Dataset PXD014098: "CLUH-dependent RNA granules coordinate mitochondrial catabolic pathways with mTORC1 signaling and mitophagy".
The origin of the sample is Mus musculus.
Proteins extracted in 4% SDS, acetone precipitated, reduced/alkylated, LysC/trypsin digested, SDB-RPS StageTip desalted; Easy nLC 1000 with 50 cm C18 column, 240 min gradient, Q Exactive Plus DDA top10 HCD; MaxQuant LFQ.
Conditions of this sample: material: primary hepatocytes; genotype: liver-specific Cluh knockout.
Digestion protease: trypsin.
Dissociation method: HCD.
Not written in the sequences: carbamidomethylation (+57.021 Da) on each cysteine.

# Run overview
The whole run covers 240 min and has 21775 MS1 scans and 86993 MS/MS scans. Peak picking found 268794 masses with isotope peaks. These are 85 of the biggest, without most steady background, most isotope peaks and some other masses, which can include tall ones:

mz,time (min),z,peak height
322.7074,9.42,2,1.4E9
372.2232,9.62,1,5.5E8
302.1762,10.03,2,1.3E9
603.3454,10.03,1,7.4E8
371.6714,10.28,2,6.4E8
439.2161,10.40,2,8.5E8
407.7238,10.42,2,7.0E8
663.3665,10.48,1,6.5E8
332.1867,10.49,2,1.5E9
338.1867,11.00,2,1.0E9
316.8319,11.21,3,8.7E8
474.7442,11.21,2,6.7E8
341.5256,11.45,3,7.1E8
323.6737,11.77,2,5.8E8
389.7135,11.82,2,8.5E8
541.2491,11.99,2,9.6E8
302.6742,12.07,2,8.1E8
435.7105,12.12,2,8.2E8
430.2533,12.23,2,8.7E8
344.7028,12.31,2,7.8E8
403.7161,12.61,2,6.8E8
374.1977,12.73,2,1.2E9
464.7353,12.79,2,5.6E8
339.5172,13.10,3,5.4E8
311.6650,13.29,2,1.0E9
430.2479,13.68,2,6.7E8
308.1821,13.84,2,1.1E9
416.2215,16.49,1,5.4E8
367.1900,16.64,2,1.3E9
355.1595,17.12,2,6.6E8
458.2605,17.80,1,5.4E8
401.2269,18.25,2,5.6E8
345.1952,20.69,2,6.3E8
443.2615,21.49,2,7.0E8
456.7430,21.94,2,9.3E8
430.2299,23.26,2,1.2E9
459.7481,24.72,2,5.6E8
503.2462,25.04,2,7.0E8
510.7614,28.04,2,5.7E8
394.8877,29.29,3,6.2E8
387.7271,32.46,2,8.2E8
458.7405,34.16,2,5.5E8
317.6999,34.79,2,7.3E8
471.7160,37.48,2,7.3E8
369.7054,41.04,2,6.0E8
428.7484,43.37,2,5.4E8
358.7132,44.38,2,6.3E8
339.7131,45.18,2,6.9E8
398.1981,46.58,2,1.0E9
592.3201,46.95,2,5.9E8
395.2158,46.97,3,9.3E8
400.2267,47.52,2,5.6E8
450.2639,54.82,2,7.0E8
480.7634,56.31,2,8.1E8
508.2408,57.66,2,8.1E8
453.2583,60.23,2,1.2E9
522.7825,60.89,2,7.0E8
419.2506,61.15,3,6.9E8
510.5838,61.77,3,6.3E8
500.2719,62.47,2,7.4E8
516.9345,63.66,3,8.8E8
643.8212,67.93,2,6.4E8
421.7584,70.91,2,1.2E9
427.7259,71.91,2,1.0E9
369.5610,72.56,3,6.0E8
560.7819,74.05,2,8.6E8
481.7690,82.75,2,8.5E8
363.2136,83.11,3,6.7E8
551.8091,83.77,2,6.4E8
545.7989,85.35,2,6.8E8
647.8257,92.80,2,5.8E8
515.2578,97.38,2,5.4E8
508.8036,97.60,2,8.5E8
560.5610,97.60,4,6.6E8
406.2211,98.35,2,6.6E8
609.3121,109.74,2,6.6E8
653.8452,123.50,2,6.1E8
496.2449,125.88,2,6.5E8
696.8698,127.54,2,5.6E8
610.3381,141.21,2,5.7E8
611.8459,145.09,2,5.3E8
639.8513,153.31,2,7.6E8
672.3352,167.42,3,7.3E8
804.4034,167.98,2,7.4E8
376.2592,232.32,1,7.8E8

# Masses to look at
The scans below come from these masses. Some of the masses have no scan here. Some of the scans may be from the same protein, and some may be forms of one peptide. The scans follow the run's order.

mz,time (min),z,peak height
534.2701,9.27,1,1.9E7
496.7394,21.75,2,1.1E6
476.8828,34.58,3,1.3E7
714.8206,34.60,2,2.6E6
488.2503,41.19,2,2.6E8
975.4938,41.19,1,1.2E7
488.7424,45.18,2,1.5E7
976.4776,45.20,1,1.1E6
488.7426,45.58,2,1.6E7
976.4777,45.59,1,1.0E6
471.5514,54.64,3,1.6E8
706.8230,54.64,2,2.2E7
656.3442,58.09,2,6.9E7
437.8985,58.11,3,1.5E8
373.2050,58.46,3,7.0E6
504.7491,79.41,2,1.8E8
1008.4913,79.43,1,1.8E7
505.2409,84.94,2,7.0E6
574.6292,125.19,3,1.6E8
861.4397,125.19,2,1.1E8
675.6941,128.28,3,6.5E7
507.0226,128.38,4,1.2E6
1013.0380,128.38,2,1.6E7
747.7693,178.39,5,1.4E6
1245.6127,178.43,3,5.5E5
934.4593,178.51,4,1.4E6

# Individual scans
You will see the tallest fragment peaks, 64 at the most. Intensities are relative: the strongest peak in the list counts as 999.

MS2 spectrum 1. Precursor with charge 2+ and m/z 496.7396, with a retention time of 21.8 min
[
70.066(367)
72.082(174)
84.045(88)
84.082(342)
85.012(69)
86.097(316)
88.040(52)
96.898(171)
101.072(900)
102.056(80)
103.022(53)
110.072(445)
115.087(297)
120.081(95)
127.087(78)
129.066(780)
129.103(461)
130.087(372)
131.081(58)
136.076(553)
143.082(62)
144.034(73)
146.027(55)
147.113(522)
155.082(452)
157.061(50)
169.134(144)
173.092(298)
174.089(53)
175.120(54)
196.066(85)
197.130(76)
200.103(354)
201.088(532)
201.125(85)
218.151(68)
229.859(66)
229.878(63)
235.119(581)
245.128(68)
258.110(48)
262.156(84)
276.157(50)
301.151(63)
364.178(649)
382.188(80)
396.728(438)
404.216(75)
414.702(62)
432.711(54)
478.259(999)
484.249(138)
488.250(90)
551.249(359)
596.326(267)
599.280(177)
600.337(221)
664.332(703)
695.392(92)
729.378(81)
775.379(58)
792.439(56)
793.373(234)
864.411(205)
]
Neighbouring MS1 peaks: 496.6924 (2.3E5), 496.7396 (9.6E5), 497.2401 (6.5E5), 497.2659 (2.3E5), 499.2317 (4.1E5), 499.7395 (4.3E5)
Peaks accounted for: y1 at 147.11, y2 at 276.16, y3 at 404.22, y4 at 551.25, y5 at 664.33, y6 at 793.37, y7 at 864.41, y7++ at 432.71, b2 at 129.07, b3 at 200.10, y1-H2O at 129.10, y1-NH3 at 130.09, y5-CH4SO at 600.34, y6-CH4SO at 729.38, y6-H2O at 775.38, a2 at 101.07, imm E-H2O at 84.05, imm K-NH3 at 84.08, imm L/I at 86.10, imm E at 102.06
Match: GAAELM(+15.99)QQ(+0.98)K
P(correct): 0.90
Also possible: GAAELM(+15.99)Q(+0.98)QK (prob. 0.10)
Same sequence; the site is what is uncertain.
Source protein: Betaine--homocysteine S-methyltransferase 1 (Bhmt, O35490)

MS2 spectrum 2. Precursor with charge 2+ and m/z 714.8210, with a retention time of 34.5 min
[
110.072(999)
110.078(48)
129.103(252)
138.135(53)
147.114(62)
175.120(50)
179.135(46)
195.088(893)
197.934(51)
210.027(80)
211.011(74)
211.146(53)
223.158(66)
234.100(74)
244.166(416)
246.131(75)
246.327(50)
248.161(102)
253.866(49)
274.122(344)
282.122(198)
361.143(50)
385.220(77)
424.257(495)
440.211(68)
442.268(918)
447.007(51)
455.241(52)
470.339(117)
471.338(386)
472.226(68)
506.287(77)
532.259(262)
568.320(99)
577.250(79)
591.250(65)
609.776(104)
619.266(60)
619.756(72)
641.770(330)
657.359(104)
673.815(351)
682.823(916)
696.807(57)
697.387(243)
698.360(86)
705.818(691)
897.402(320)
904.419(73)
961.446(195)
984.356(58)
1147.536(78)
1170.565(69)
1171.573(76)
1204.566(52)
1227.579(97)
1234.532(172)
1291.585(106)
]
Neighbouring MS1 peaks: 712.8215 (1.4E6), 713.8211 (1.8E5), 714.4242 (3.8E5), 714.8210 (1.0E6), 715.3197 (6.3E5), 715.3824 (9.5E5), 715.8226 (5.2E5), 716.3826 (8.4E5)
Peaks accounted for: y1 at 147.11, y2 at 248.16, y3 at 385.22, y4 at 532.26, y8 at 904.42, y9 at 961.45, y10 at 1147.54, y12 at 1291.59, b2 at 195.09, b3 at 282.12, b9 at 897.40, b11++ at 591.25, b12++ at 641.77, y1-H2O at 129.10, y9-H2O++ at 472.23, y11-CH4SO at 1170.57, y12-CH4SO at 1227.58, parent-CH4SO++ at 682.82, parent-H2O++ at 705.82, internal SW at 274.12, imm H at 110.07, y11-CH4SO isotope at 1171.57
Match: HGSWGSGLDM(+15.99)HTK
P(correct): 0.99
Source protein: Betaine--homocysteine S-methyltransferase 1 (Bhmt, O35490)

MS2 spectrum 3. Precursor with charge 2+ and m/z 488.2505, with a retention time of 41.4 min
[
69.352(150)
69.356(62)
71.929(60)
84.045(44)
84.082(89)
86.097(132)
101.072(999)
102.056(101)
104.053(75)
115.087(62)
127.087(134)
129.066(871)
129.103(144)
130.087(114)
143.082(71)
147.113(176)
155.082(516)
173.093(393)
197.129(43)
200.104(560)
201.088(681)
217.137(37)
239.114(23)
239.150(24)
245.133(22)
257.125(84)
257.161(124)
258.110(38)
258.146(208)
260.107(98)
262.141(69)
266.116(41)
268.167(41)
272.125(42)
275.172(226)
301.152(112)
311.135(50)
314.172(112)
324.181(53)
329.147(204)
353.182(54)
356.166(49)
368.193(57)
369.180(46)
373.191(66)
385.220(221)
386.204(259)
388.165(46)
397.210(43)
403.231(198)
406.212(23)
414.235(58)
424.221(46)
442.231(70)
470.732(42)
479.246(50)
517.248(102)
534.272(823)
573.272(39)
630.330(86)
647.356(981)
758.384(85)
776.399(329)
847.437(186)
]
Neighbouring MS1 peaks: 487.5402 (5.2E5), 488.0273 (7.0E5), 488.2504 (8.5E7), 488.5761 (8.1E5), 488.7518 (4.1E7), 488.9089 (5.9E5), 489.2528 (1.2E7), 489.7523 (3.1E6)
Compared with scan 1, the neutral mass is about 16.98 Da lighter. Recurring here: scan 1's b2, b3 and y1. Shifted by that mass, divided by the ion's charge: scan 1's y4 to 534.27, y5 to 647.36, y6 to 776.40, y7 to 847.44, y7++ to 424.22.
Peaks accounted for: y1 at 147.11, y2 at 275.17, y3 at 403.23, y4 at 534.27, y5 at 647.36, y5++ at 324.18, y6 at 776.40, y7 at 847.44, y7++ at 424.22, b2 at 129.07, b3 at 200.10, b4 at 329.15, b5 at 442.23, b6 at 573.27, y1-H2O at 129.10, y1-NH3 at 130.09, y2-H2O at 257.16, y2-NH3 at 258.15, y3-H2O at 385.22, y3-NH3 at 386.20, y4-NH3 at 517.25, y5-NH3 at 630.33, y6-H2O at 758.38, b4-H2O at 311.14, a2 at 101.07, a4 at 301.15, a5 at 414.24, parent-H2O++ at 479.25, internal AA-CO at 115.09, internal AA at 143.08, internal AE-CO at 173.09, internal AE at 201.09, internal LM-CO at 217.14, internal LM at 245.13, internal QQ at 257.13, internal MQ at 260.11, internal AAE at 272.13, internal AEL at 314.17, internal LMQ at 373.19, internal MQQ at 388.17, imm E-H2O at 84.05, imm K-NH3 at 84.08, imm L/I at 86.10, imm E at 102.06, imm M at 104.05
Match: GAAELMQQK
P(correct): 0.99
Source protein: Betaine--homocysteine S-methyltransferase 1 (Bhmt, O35490)

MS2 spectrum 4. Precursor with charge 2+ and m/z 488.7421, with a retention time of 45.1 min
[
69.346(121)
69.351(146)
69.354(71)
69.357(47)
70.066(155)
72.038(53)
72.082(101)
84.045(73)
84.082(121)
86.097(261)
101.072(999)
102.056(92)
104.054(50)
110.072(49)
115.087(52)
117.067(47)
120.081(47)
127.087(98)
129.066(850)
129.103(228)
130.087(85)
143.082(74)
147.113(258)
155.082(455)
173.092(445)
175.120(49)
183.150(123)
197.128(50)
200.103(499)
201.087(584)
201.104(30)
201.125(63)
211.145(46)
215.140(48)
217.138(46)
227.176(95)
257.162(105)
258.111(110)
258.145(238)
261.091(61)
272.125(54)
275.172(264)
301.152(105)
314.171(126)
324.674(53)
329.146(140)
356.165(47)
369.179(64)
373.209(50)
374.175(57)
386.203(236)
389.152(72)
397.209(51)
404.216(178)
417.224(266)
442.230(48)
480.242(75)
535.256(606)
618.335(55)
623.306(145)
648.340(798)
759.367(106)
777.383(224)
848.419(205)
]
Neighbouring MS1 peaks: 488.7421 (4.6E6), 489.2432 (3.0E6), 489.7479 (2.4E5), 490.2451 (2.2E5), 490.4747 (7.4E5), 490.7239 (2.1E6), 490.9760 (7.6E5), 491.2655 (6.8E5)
Compared with scan 3, this peptide measures about 0.98 Da heavier. The peaks in common include scan 3's b2, b3, b4, b5, y1 and y2. Moved by the same mass, divided by the ion's charge: that scan's y3 to 404.22, y4 to 535.26, y5 to 648.34, y5++ to 324.67, y6 to 777.38.
Peaks accounted for: y1 at 147.11, y2 at 275.17, y3 at 404.22, y4 at 535.26, y5 at 648.34, y5++ at 324.67, y6 at 777.38, y7 at 848.42, b2 at 129.07, b3 at 200.10, b4 at 329.15, b5 at 442.23, y1-H2O at 129.10, y1-NH3 at 130.09, y2-H2O at 257.16, y2-NH3 at 258.15, y3-H2O at 386.20, y6-H2O at 759.37, a2 at 101.07, a4 at 301.15, internal AA-CO at 115.09, internal AA at 143.08, internal AE-CO at 173.09, internal AE at 201.09, internal Q(+0.98)Q at 258.11, internal MQ(+0.98) at 261.09, internal AAE at 272.13, internal AEL at 314.17, internal ELM-H2O at 356.17, internal ELM at 374.18, internal MQ(+0.98)Q at 389.15, imm E-H2O at 84.05, imm K-NH3 at 84.08, imm L/I at 86.10, imm E at 102.06, imm M at 104.05
Match: GAAELMQ(+0.98)QK
P(correct): 0.99
Source protein: Betaine--homocysteine S-methyltransferase 1 (Bhmt, O35490)

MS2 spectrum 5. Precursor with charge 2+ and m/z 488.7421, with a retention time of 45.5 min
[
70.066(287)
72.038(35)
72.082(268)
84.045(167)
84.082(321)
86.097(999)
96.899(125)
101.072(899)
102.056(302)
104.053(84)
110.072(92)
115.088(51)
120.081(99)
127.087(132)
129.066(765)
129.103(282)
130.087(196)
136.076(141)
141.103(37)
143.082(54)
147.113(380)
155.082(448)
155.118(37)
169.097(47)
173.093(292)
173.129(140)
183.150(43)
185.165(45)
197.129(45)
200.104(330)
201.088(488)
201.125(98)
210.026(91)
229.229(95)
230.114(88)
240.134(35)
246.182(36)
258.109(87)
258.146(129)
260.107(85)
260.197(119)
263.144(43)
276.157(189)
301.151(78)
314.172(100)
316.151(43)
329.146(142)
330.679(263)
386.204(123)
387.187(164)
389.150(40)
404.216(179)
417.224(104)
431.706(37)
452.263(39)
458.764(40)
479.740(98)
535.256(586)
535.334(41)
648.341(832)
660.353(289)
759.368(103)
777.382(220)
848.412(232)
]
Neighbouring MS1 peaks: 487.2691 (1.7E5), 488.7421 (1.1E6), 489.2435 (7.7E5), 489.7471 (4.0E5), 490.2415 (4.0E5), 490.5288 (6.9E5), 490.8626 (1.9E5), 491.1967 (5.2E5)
Same precursor as scan 4 and at about the same time. A modification may sit on another residue here, which would move the fragments between the two sites. Recurring here: scan 4's b3, b4, y1, y3, y4, y5, y6 and y7.
Peaks accounted for: y1 at 147.11, y2 at 276.16, y3 at 404.22, y4 at 535.26, y5 at 648.34, y6 at 777.38, y7 at 848.41, b2 at 129.07, b3 at 200.10, b4 at 329.15, y1-H2O at 129.10, y1-NH3 at 130.09, y2-H2O at 258.15, y3-H2O at 386.20, y3-NH3 at 387.19, y6-H2O at 759.37, a2 at 101.07, a4 at 301.15, parent-H2O++ at 479.74, internal AA-CO at 115.09, internal AA at 143.08, internal AE-CO at 173.09, internal AE at 201.09, internal QQ(+0.98)-CO at 230.11, internal QQ(+0.98) at 258.11, internal MQ at 260.11, internal AEL at 314.17, internal MQQ(+0.98) at 389.15, imm E-H2O at 84.05, imm K-NH3 at 84.08, imm L/I at 86.10, imm E at 102.06, imm M at 104.05
Match: GAAELMQQ(+0.98)K
P(correct): 0.98
Source protein: Betaine--homocysteine S-methyltransferase 1 (Bhmt, O35490)

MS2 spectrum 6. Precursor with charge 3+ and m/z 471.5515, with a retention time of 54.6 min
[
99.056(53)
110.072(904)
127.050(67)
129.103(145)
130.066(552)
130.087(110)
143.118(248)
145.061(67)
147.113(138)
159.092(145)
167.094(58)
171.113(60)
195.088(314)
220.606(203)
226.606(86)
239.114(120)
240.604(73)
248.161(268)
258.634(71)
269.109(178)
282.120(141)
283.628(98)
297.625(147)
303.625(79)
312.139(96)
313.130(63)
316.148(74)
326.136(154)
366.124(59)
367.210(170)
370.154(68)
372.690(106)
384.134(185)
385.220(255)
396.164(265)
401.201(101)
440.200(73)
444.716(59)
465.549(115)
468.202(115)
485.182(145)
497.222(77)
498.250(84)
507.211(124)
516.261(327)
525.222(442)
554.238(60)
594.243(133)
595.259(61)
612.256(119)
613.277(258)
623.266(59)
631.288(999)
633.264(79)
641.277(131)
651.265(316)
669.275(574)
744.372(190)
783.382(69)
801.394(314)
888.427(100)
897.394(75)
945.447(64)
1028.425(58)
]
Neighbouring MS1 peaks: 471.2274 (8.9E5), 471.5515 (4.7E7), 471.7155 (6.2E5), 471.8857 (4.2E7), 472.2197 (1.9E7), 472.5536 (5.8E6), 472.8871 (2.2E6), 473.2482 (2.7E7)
Relative to scan 2, the neutral mass is about 15.99 Da lighter. The peaks in common include scan 2's b2, b3, b9, y1, y2 and y3. Shifted by that mass: that scan's y4 to 516.26, y8 to 888.43, y9 to 945.45.
Peaks accounted for: y1 at 147.11, y2 at 248.16, y3 at 385.22, y4 at 516.26, y4++ at 258.63, y5 at 631.29, y5++ at 316.15, y6 at 744.37, y6++ at 372.69, y7 at 801.39, y7++ at 401.20, y8 at 888.43, y8++ at 444.72, y9 at 945.45, b2 at 195.09, b3 at 282.12, b4 at 468.20, b5 at 525.22, b6 at 612.26, b7 at 669.28, b9 at 897.39, b10 at 1028.43, y1-H2O at 129.10, y1-NH3 at 130.09, y3-H2O at 367.21, y4-H2O at 498.25, y5-H2O at 613.28, y7-H2O at 783.38, b5-H2O at 507.21, b6-H2O at 594.24, b6-H2O++ at 297.63, b7-H2O at 651.27, b7-H2O++ at 326.14, a2 at 167.09, a7 at 641.28, parent-H2O+++ at 465.55, internal GS-H2O at 127.05, internal GL-CO at 143.12, internal GS at 145.06, internal GL at 171.11, internal HT at 239.11, internal MH at 269.11, internal MHT at 370.15, internal DMH at 384.13, internal DMHT at 485.18, internal LDMH at 497.22, imm H at 110.07, imm W at 159.09
Match: HGSWGSGLDMHTK
P(correct): 0.99
Source protein: Betaine--homocysteine S-methyltransferase 1 (Bhmt, O35490)

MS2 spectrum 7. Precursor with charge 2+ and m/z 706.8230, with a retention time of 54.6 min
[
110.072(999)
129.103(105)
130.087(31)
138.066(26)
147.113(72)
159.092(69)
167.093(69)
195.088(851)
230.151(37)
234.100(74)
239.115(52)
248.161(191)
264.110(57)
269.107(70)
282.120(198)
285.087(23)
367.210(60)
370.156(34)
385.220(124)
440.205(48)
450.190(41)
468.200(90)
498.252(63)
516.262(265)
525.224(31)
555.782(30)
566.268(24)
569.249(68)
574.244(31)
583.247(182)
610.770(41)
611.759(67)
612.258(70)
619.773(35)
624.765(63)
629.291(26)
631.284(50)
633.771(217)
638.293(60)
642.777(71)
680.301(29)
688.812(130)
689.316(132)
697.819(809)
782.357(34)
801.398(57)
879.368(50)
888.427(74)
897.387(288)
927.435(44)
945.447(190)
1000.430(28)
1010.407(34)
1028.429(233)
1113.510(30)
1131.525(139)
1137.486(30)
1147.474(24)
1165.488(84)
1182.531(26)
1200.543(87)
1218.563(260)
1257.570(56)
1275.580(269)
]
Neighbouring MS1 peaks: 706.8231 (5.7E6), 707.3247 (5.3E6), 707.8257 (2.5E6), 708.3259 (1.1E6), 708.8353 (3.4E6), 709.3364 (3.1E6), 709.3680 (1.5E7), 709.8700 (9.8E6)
Same neutral mass as scan 6, in a different charge state and at about the same time. The peaks in common include scan 6's y1, y2, y3, y4, y5, y7, y8 and y9.
Peaks accounted for: y1 at 147.11, y2 at 248.16, y3 at 385.22, y4 at 516.26, y5 at 631.28, y7 at 801.40, y8 at 888.43, y9 at 945.45, y10 at 1131.53, y10++ at 566.27, y11 at 1218.56, y12 at 1275.58, y12++ at 638.29, b2 at 195.09, b3 at 282.12, b4 at 468.20, b5 at 525.22, b6 at 612.26, b8 at 782.36, b9 at 897.39, b10 at 1028.43, b11 at 1165.49, b11++ at 583.25, b12++ at 633.77, y1-H2O at 129.10, y1-NH3 at 130.09, y2-H2O at 230.15, y3-H2O at 367.21, y4-H2O at 498.25, y9-H2O at 927.44, y10-H2O at 1113.51, y11-H2O at 1200.54, y12-H2O at 1257.57, y12-H2O++ at 629.29, b3-H2O at 264.11, b4-H2O at 450.19, b9-H2O at 879.37, b11-H2O at 1147.47, b11-H2O++ at 574.24, b12-H2O++ at 624.77, a2 at 167.09, a4 at 440.21, a10 at 1000.43, a11 at 1137.49, parent-H2O++ at 697.82, internal HT at 239.12, internal MH at 269.11, internal MHT at 370.16, imm H at 110.07, imm W at 159.09
Match: HGSWGSGLDMHTK
P(correct): 0.99
Source protein: Betaine--homocysteine S-methyltransferase 1 (Bhmt, O35490)

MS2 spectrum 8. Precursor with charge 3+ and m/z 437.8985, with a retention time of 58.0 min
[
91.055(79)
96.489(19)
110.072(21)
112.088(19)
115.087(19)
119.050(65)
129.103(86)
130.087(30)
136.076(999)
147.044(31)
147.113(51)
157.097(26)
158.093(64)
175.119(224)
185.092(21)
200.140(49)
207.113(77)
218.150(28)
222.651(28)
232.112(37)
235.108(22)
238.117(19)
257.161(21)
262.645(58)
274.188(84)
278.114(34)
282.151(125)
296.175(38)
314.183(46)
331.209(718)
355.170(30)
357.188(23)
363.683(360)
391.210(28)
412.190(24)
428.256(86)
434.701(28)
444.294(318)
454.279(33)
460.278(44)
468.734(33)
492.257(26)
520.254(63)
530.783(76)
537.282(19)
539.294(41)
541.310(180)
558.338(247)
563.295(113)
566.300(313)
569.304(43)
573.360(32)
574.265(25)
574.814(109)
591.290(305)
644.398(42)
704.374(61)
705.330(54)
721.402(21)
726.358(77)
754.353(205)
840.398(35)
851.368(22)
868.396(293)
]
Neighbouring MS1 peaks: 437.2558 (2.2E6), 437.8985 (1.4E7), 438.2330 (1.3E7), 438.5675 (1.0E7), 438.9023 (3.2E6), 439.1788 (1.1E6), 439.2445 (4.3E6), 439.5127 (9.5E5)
Peaks accounted for: y1 at 175.12, y2 at 274.19, y3 at 331.21, y4 at 444.29, y4++ at 222.65, y5 at 558.34, y6 at 721.40, y9++ at 539.29, y10++ at 574.81, b2 at 235.11, b3 at 391.21, b4 at 520.25, b5 at 591.29, b6 at 754.35, b7 at 868.40, b7++ at 434.70, y1-NH3 at 158.09, y2-NH3 at 257.16, y3-NH3 at 314.18, y5-NH3 at 541.31, y6-NH3 at 704.37, y9-NH3++ at 530.78, y10-NH3++ at 566.30, b5-NH3 at 574.27, b7-NH3 at 851.37, a2 at 207.11, a4 at 492.26, a5 at 563.30, a6 at 726.36, a7 at 840.40, internal GV-CO at 129.10, internal GV at 157.10, internal YN at 278.11, internal ARE at 357.19, imm R-NH3 at 112.09, imm Y at 136.08
Match: YAREAYNLGVR
P(correct): 0.99
Source protein: Betaine--homocysteine S-methyltransferase 1 (Bhmt, O35490)

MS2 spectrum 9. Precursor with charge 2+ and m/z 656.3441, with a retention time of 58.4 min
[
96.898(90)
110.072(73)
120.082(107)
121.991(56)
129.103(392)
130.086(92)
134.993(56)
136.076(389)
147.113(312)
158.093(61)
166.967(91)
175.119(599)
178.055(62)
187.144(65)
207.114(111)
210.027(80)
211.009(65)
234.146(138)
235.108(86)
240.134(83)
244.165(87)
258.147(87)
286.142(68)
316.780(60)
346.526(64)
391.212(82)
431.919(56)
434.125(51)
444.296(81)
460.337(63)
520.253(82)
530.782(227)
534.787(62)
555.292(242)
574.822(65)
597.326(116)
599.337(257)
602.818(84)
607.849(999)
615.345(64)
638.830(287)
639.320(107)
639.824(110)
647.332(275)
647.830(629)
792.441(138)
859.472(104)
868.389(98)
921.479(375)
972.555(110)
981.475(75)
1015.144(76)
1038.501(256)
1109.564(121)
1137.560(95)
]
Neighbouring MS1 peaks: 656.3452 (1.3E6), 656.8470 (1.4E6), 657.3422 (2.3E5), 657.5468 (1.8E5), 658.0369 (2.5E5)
Same neutral mass as scan 8, at another charge and at about the same time. The peaks in common include scan 8's b2, b3, b4, b7, y1, y4 and y10++.
Peaks accounted for: y1 at 175.12, y4 at 444.30, y7 at 792.44, y8 at 921.48, y10++ at 574.82, b2 at 235.11, b3 at 391.21, b4 at 520.25, b7 at 868.39, b8 at 981.48, b9 at 1038.50, b10 at 1137.56, y1-NH3 at 158.09, y9-NH3++ at 530.78, a2 at 207.11, parent-H2O++ at 647.33, parent-NH3++ at 647.83, imm Y at 136.08
Match: YAREAYNLGVR
P(correct): 0.99
Source protein: Betaine--homocysteine S-methyltransferase 1 (Bhmt, O35490)

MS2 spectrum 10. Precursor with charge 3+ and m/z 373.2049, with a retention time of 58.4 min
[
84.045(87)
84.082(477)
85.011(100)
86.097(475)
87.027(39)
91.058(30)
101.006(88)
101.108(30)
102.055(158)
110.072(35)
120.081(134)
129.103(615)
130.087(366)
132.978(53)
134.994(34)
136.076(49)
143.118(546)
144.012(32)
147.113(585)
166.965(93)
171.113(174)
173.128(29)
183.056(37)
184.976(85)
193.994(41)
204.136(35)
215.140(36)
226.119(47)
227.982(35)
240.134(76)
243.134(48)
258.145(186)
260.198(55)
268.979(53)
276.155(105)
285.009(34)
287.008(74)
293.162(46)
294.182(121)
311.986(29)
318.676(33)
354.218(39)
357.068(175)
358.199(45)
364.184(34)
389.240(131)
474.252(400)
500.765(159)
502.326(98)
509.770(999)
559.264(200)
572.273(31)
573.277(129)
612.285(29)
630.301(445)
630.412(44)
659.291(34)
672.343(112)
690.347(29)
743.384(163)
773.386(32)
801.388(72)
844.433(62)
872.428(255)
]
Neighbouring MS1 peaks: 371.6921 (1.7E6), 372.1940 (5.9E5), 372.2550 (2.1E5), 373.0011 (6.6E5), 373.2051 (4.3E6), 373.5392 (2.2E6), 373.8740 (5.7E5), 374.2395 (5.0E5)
Peaks accounted for: y1 at 147.11, y2 at 276.16, y3 at 389.24, y5 at 690.35, y7++ at 474.25, y8++ at 509.77, b2 at 171.11, y1-H2O at 129.10, y1-NH3 at 130.09, y2-H2O at 258.15, y5-H2O at 672.34, y8-H2O++ at 500.77, a2 at 143.12, internal IQ(+0.98)-CO at 215.14, internal IQ(+0.98) at 243.13, internal TRWD at 559.26, imm K-NH3 at 84.08, imm L/I at 86.10, imm K at 101.11
Match: VATRWDIQ(+0.98)K
P(correct): 0.99
Source protein: Betaine--homocysteine S-methyltransferase 1 (Bhmt, O35490) (or a close relative)

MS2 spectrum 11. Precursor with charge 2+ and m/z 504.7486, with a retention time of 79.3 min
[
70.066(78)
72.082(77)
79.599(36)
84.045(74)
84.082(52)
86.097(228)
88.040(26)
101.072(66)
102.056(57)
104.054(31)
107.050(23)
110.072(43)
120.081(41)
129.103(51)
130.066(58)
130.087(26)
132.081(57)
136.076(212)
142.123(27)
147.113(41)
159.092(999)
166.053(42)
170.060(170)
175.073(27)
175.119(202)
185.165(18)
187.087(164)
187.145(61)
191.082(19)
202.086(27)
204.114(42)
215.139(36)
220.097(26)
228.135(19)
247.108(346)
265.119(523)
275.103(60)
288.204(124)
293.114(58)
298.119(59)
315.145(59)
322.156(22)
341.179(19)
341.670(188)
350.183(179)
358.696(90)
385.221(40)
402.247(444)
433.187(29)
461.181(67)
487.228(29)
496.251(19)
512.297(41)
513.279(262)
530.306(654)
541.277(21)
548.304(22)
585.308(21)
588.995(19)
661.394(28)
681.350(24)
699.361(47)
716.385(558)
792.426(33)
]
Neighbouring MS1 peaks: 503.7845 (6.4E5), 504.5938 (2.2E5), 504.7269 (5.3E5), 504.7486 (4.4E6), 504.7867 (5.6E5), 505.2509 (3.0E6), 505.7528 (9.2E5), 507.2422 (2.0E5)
Peaks accounted for: y1 at 175.12, y2 at 288.20, y3 at 402.25, y4 at 530.31, y5 at 716.39, y5++ at 358.70, b2 at 293.11, y3-NH3 at 385.22, y4-H2O at 512.30, y4-NH3 at 513.28, y5-NH3 at 699.36, y5-NH3++ at 350.18, b2-H2O at 275.10, b3-H2O at 461.18, a1 at 102.06, a2 at 265.12, internal NL at 228.14, internal WQ at 315.15, imm E-H2O at 84.05, imm L/I at 86.10, imm Q at 101.07, imm Y at 136.08, imm W at 159.09
Match: EYWQNLR
P(correct): 0.99
Source protein: Betaine--homocysteine S-methyltransferase 1 (Bhmt, O35490)

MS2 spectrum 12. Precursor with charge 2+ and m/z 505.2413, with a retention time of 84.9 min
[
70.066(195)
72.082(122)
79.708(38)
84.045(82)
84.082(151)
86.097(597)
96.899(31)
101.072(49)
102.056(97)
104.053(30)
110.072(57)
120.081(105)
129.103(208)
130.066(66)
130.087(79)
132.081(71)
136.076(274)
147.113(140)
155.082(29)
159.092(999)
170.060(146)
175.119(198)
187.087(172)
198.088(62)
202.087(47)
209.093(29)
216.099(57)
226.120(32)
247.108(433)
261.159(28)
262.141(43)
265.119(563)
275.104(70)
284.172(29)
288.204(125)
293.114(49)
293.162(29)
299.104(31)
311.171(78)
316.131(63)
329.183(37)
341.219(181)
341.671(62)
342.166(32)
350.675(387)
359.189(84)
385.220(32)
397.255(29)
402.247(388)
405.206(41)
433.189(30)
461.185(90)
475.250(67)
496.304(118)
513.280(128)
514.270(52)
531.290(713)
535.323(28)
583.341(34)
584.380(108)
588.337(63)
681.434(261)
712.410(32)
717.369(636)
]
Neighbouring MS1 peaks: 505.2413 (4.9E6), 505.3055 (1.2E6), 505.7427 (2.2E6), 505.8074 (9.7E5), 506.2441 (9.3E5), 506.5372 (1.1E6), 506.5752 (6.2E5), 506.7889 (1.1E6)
Relative to scan 11, the neutral mass is about 0.99 Da heavier. Recurring here: that scan's b2, y1, y2 and y3. Shifted by that mass, divided by the ion's charge: scan 11's y4 to 531.29, y5 to 717.37, y5++ to 359.19.
Peaks accounted for: y1 at 175.12, y2 at 288.20, y3 at 402.25, y4 at 531.29, y5 at 717.37, y5++ at 359.19, b2 at 293.11, y3-NH3 at 385.22, y4-H2O at 513.28, y5-NH3++ at 350.68, b2-H2O at 275.10, b3-H2O at 461.19, a1 at 102.06, a2 at 265.12, internal WQ(+0.98) at 316.13, imm E-H2O at 84.05, imm L/I at 86.10, imm Y at 136.08, imm W at 159.09
Match: EYWQ(+0.98)NLR
P(correct): 0.99
Source protein: Betaine--homocysteine S-methyltransferase 1 (Bhmt, O35490)

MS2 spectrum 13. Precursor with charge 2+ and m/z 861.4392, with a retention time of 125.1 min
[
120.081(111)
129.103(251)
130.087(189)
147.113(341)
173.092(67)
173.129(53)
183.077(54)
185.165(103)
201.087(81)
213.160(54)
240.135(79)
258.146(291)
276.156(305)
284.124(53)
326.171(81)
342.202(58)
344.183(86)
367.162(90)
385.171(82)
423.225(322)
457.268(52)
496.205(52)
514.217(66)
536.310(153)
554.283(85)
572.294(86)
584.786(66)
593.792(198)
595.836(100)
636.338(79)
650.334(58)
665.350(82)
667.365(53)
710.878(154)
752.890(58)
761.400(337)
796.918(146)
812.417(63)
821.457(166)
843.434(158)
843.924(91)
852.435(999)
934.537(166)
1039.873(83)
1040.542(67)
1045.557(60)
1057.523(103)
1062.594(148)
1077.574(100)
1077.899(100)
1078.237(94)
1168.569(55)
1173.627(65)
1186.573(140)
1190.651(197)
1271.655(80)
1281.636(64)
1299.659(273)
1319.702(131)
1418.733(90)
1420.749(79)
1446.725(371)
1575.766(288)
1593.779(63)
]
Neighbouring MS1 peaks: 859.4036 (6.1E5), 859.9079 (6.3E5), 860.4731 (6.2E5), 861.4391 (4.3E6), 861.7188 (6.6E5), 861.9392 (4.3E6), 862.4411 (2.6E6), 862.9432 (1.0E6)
Peaks accounted for: y1 at 147.11, y2 at 276.16, y3 at 423.23, y4 at 536.31, y5 at 665.35, y6 at 821.46, y7 at 934.54, y8 at 1062.59, y9 at 1190.65, y9++ at 595.84, y10 at 1319.70, y11 at 1420.75, y11++ at 710.88, y12++ at 761.40, y13++ at 796.92, b2 at 201.09, b9 at 1057.52, b10 at 1186.57, b10++ at 593.79, b11 at 1299.66, b11++ at 650.33, b12 at 1446.73, b13 at 1575.77, y1-H2O at 129.10, y1-NH3 at 130.09, y2-H2O at 258.15, y8-NH3 at 1045.56, y9-NH3 at 1173.63, y12-NH3++ at 752.89, b2-H2O at 183.08, b3-H2O at 284.12, b4-H2O at 385.17, b5-H2O at 514.22, b10-H2O at 1168.57, b10-H2O++ at 584.79, b11-H2O at 1281.64, a2 at 173.09, a11 at 1271.66, a12 at 1418.73, parent-H2O++ at 852.44, imm F at 120.08
Match: EATTEQQLRELFEK
P(correct): 0.99
Source protein: Betaine--homocysteine S-methyltransferase 1 (Bhmt, O35490)

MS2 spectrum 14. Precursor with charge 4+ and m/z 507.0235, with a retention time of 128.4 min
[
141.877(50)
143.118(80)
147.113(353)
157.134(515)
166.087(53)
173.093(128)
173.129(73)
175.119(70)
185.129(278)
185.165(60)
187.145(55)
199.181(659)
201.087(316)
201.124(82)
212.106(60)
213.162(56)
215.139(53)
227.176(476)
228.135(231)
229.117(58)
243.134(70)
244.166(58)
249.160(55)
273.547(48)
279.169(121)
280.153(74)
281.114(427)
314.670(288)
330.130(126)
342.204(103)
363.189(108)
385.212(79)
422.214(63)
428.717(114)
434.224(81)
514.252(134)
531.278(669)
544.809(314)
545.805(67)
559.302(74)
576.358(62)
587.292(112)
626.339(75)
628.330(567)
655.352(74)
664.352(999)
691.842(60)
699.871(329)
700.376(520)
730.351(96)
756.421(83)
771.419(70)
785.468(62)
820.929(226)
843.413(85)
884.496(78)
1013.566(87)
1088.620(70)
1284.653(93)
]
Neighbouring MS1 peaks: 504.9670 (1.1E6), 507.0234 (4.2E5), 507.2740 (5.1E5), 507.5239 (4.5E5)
Peaks accounted for: y1 at 147.11, y3 at 363.19, y4 at 434.22, y5 at 531.28, y6 at 628.33, y6++ at 314.67, y12++ at 664.35, y13++ at 699.87, y14++ at 756.42, y15++ at 820.93, b2 at 185.13, b4 at 385.21, b5 at 514.25, b12 at 1284.65, y3-H2O++ at 173.09, y12-H2O++ at 655.35, a2 at 157.13, internal AE at 201.09, internal EL-CO at 215.14, internal EL at 243.13, internal AEE at 330.13, internal PERGF at 587.29, internal PERGFL at 700.38
Match: AIAEELAPERGFLPPASEK
P(correct): 0.99
Source protein: Betaine--homocysteine S-methyltransferase 1 (Bhmt, O35490) (or a close relative)

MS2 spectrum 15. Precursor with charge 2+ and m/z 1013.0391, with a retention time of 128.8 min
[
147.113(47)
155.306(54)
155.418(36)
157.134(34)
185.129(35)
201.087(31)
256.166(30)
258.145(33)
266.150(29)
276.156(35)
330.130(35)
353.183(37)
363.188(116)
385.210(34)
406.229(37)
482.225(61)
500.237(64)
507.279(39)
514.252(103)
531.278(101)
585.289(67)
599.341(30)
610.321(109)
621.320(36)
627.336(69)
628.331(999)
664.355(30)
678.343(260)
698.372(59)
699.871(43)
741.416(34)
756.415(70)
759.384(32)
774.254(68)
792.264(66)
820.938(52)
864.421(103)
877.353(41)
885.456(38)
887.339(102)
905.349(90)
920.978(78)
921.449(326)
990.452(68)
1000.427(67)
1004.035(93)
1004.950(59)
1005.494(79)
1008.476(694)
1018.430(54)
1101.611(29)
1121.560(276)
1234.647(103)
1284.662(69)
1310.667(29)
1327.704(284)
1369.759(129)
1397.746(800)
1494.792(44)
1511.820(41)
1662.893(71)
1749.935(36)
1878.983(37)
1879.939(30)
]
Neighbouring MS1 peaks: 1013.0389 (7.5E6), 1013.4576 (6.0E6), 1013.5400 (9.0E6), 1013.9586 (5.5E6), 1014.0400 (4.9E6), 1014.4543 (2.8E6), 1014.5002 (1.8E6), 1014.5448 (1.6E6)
The same neutral mass as scan 14, in a different charge state and at about the same time. Shared peaks include that scan's y1, y3, y5, y6, y12++, y13++, y14++ and y15++.
Peaks accounted for: y1 at 147.11, y2 at 276.16, y3 at 363.19, y5 at 531.28, y6 at 628.33, y7 at 741.42, y10 at 1101.61, y12 at 1327.70, y12++ at 664.36, y13++ at 699.87, y14 at 1511.82, y14++ at 756.42, y15++ at 820.94, y16++ at 885.46, y17++ at 920.98, b2 at 185.13, b3 at 256.17, b4 at 385.21, b5 at 514.25, b6 at 627.34, b7 at 698.37, b12 at 1284.66, b13 at 1397.75, b14 at 1494.79, b16 at 1662.89, b17 at 1749.94, y2-H2O at 258.15, y6-H2O at 610.32, y12-NH3 at 1310.67, a2 at 157.13, a6 at 599.34, a13 at 1369.76, parent-H2O++ at 1004.04, internal AE at 201.09, internal PPA at 266.15, internal AEE at 330.13, internal PPAS at 353.18, internal PPASE at 482.23
Match: AIAEELAPERGFLPPASEK
P(correct): 0.99
Source protein: Betaine--homocysteine S-methyltransferase 1 (Bhmt, O35490) (or a close relative)

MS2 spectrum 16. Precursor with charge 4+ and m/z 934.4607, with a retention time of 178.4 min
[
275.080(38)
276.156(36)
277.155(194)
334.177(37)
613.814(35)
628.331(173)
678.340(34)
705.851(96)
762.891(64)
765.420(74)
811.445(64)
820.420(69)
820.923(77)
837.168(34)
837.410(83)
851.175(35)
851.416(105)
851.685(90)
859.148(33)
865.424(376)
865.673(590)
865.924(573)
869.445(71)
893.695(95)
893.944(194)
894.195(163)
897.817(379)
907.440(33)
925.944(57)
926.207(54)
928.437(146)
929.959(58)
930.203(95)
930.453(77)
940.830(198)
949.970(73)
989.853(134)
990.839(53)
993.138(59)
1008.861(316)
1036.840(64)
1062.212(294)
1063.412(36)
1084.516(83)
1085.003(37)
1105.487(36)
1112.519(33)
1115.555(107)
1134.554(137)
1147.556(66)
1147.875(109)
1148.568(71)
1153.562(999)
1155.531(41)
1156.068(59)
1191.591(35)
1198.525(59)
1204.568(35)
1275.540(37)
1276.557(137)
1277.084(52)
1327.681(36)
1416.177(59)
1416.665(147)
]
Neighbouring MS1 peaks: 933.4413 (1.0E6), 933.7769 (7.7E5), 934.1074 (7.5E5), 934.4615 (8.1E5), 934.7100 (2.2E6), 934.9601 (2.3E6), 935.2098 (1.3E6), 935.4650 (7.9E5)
Peaks accounted for: y2 at 276.16, y6 at 628.33, y21+++ at 765.42, y24+++ at 897.82, y25+++ at 940.83, y26+++ at 989.85, y27+++ at 1008.86, y28+++ at 1062.21, y29+++ at 1115.56, y30+++ at 1134.55, y31+++ at 1153.56, y31++++ at 865.42, y32++++ at 893.70, b2 at 277.16, b3 at 334.18, b21++ at 1204.57, parent-H2O++++ at 929.96, parent-NH3++++ at 930.20, internal GGC at 275.08, y31++++ isotope at 865.67, y31++++ 2nd isotope at 865.92, y32++++ isotope at 893.94, y32++++ 2nd isotope at 894.20, parent-NH3++++ isotope at 930.45
Match: YIGGCCGFEPYHIRAIAEELAPERGFLPPASEK
P(correct): 0.90
Source protein: Betaine--homocysteine S-methyltransferase 1 (Bhmt, O35490) (or a close relative)

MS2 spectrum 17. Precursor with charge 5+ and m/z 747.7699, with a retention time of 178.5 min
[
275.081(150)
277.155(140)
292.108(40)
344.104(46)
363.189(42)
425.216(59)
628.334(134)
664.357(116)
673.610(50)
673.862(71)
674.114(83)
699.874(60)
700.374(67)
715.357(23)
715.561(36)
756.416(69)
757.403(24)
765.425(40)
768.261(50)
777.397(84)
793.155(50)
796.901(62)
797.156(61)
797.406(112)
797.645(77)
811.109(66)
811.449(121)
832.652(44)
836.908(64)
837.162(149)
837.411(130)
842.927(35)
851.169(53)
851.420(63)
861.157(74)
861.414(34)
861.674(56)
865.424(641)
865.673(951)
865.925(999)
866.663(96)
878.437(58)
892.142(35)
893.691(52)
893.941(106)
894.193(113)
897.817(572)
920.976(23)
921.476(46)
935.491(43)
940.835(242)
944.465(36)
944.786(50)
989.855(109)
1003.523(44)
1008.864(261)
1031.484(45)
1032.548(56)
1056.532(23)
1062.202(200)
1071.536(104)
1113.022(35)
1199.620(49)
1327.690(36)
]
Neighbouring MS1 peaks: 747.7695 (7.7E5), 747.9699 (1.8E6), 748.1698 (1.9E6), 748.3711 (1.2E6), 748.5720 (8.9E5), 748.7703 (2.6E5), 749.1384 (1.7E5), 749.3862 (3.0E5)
Same neutral mass as scan 16, in a different charge state and at about the same time. Shared peaks include scan 16's b2, y6, y21+++, y24+++, y25+++, y26+++, y27+++ and y28+++.
Peaks accounted for: y3 at 363.19, y6 at 628.33, y12 at 1327.69, y12++ at 664.36, y13++ at 699.87, y14++ at 756.42, y17++ at 920.98, y21+++ at 765.43, y22+++ at 811.11, y24+++ at 897.82, y25+++ at 940.84, y26+++ at 989.86, y27+++ at 1008.86, y28+++ at 1062.20, b2 at 277.16, internal GGC at 275.08, y13++ isotope at 700.37, y22+++ isotope at 811.45, y17++ isotope at 921.48
Match: YIGGCCGFEPYHIRAIAEELAPERGFLPPASEK
P(correct): 0.90
Source protein: Betaine--homocysteine S-methyltransferase 1 (Bhmt, O35490) (or a close relative)

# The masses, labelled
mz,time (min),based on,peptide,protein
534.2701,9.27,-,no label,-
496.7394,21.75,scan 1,GAAELM(+15.99)QQ(+0.98)K (site uncertain),Bhmt
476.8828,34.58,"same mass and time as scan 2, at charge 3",HGSWGSGLDM(+15.99)HTK,Bhmt
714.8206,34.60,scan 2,HGSWGSGLDM(+15.99)HTK,Bhmt
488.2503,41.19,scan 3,GAAELMQQK,Bhmt
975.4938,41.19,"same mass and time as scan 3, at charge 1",GAAELMQQK,Bhmt
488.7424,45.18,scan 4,GAAELMQ(+0.98)QK,Bhmt
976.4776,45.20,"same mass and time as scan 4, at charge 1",GAAELMQ(+0.98)QK,Bhmt
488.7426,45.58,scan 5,GAAELMQQ(+0.98)K,Bhmt
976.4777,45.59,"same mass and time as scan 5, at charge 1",GAAELMQQ(+0.98)K,Bhmt
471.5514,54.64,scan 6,HGSWGSGLDMHTK,Bhmt
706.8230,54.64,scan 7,HGSWGSGLDMHTK,Bhmt
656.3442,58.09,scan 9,YAREAYNLGVR,Bhmt
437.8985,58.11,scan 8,YAREAYNLGVR,Bhmt
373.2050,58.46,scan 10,VATRWDIQ(+0.98)K,Bhmt (or a close relative)
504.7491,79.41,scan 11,EYWQNLR,Bhmt
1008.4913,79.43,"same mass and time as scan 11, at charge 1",EYWQNLR,Bhmt
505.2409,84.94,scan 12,EYWQ(+0.98)NLR,Bhmt
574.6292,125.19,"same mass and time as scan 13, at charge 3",EATTEQQLRELFEK,Bhmt
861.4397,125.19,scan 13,EATTEQQLRELFEK,Bhmt
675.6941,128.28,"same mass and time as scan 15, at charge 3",AIAEELAPERGFLPPASEK,Bhmt (or a close relative)
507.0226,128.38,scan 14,AIAEELAPERGFLPPASEK,Bhmt (or a close relative)
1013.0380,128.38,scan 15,AIAEELAPERGFLPPASEK,Bhmt (or a close relative)
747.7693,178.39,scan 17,YIGGCCGFEPYHIRAIAEELAPERGFLPPASEK,Bhmt (or a close relative)
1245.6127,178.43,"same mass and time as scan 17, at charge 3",YIGGCCGFEPYHIRAIAEELAPERGFLPPASEK,Bhmt (or a close relative)
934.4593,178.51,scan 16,YIGGCCGFEPYHIRAIAEELAPERGFLPPASEK,Bhmt (or a close relative)

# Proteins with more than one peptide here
- Scans 1, 2, 3, 4, 5, 6, 7, 8, 9, 10, 11, 12, 13, 14, 15, 16 and 17: 8 peptides of Betaine--homocysteine S-methyltransferase 1 (Bhmt, O35490). These scans cover residues 275-340, 350-356 and 378-400 of its 407 residues. 3 of the peptides could also come from a close relative.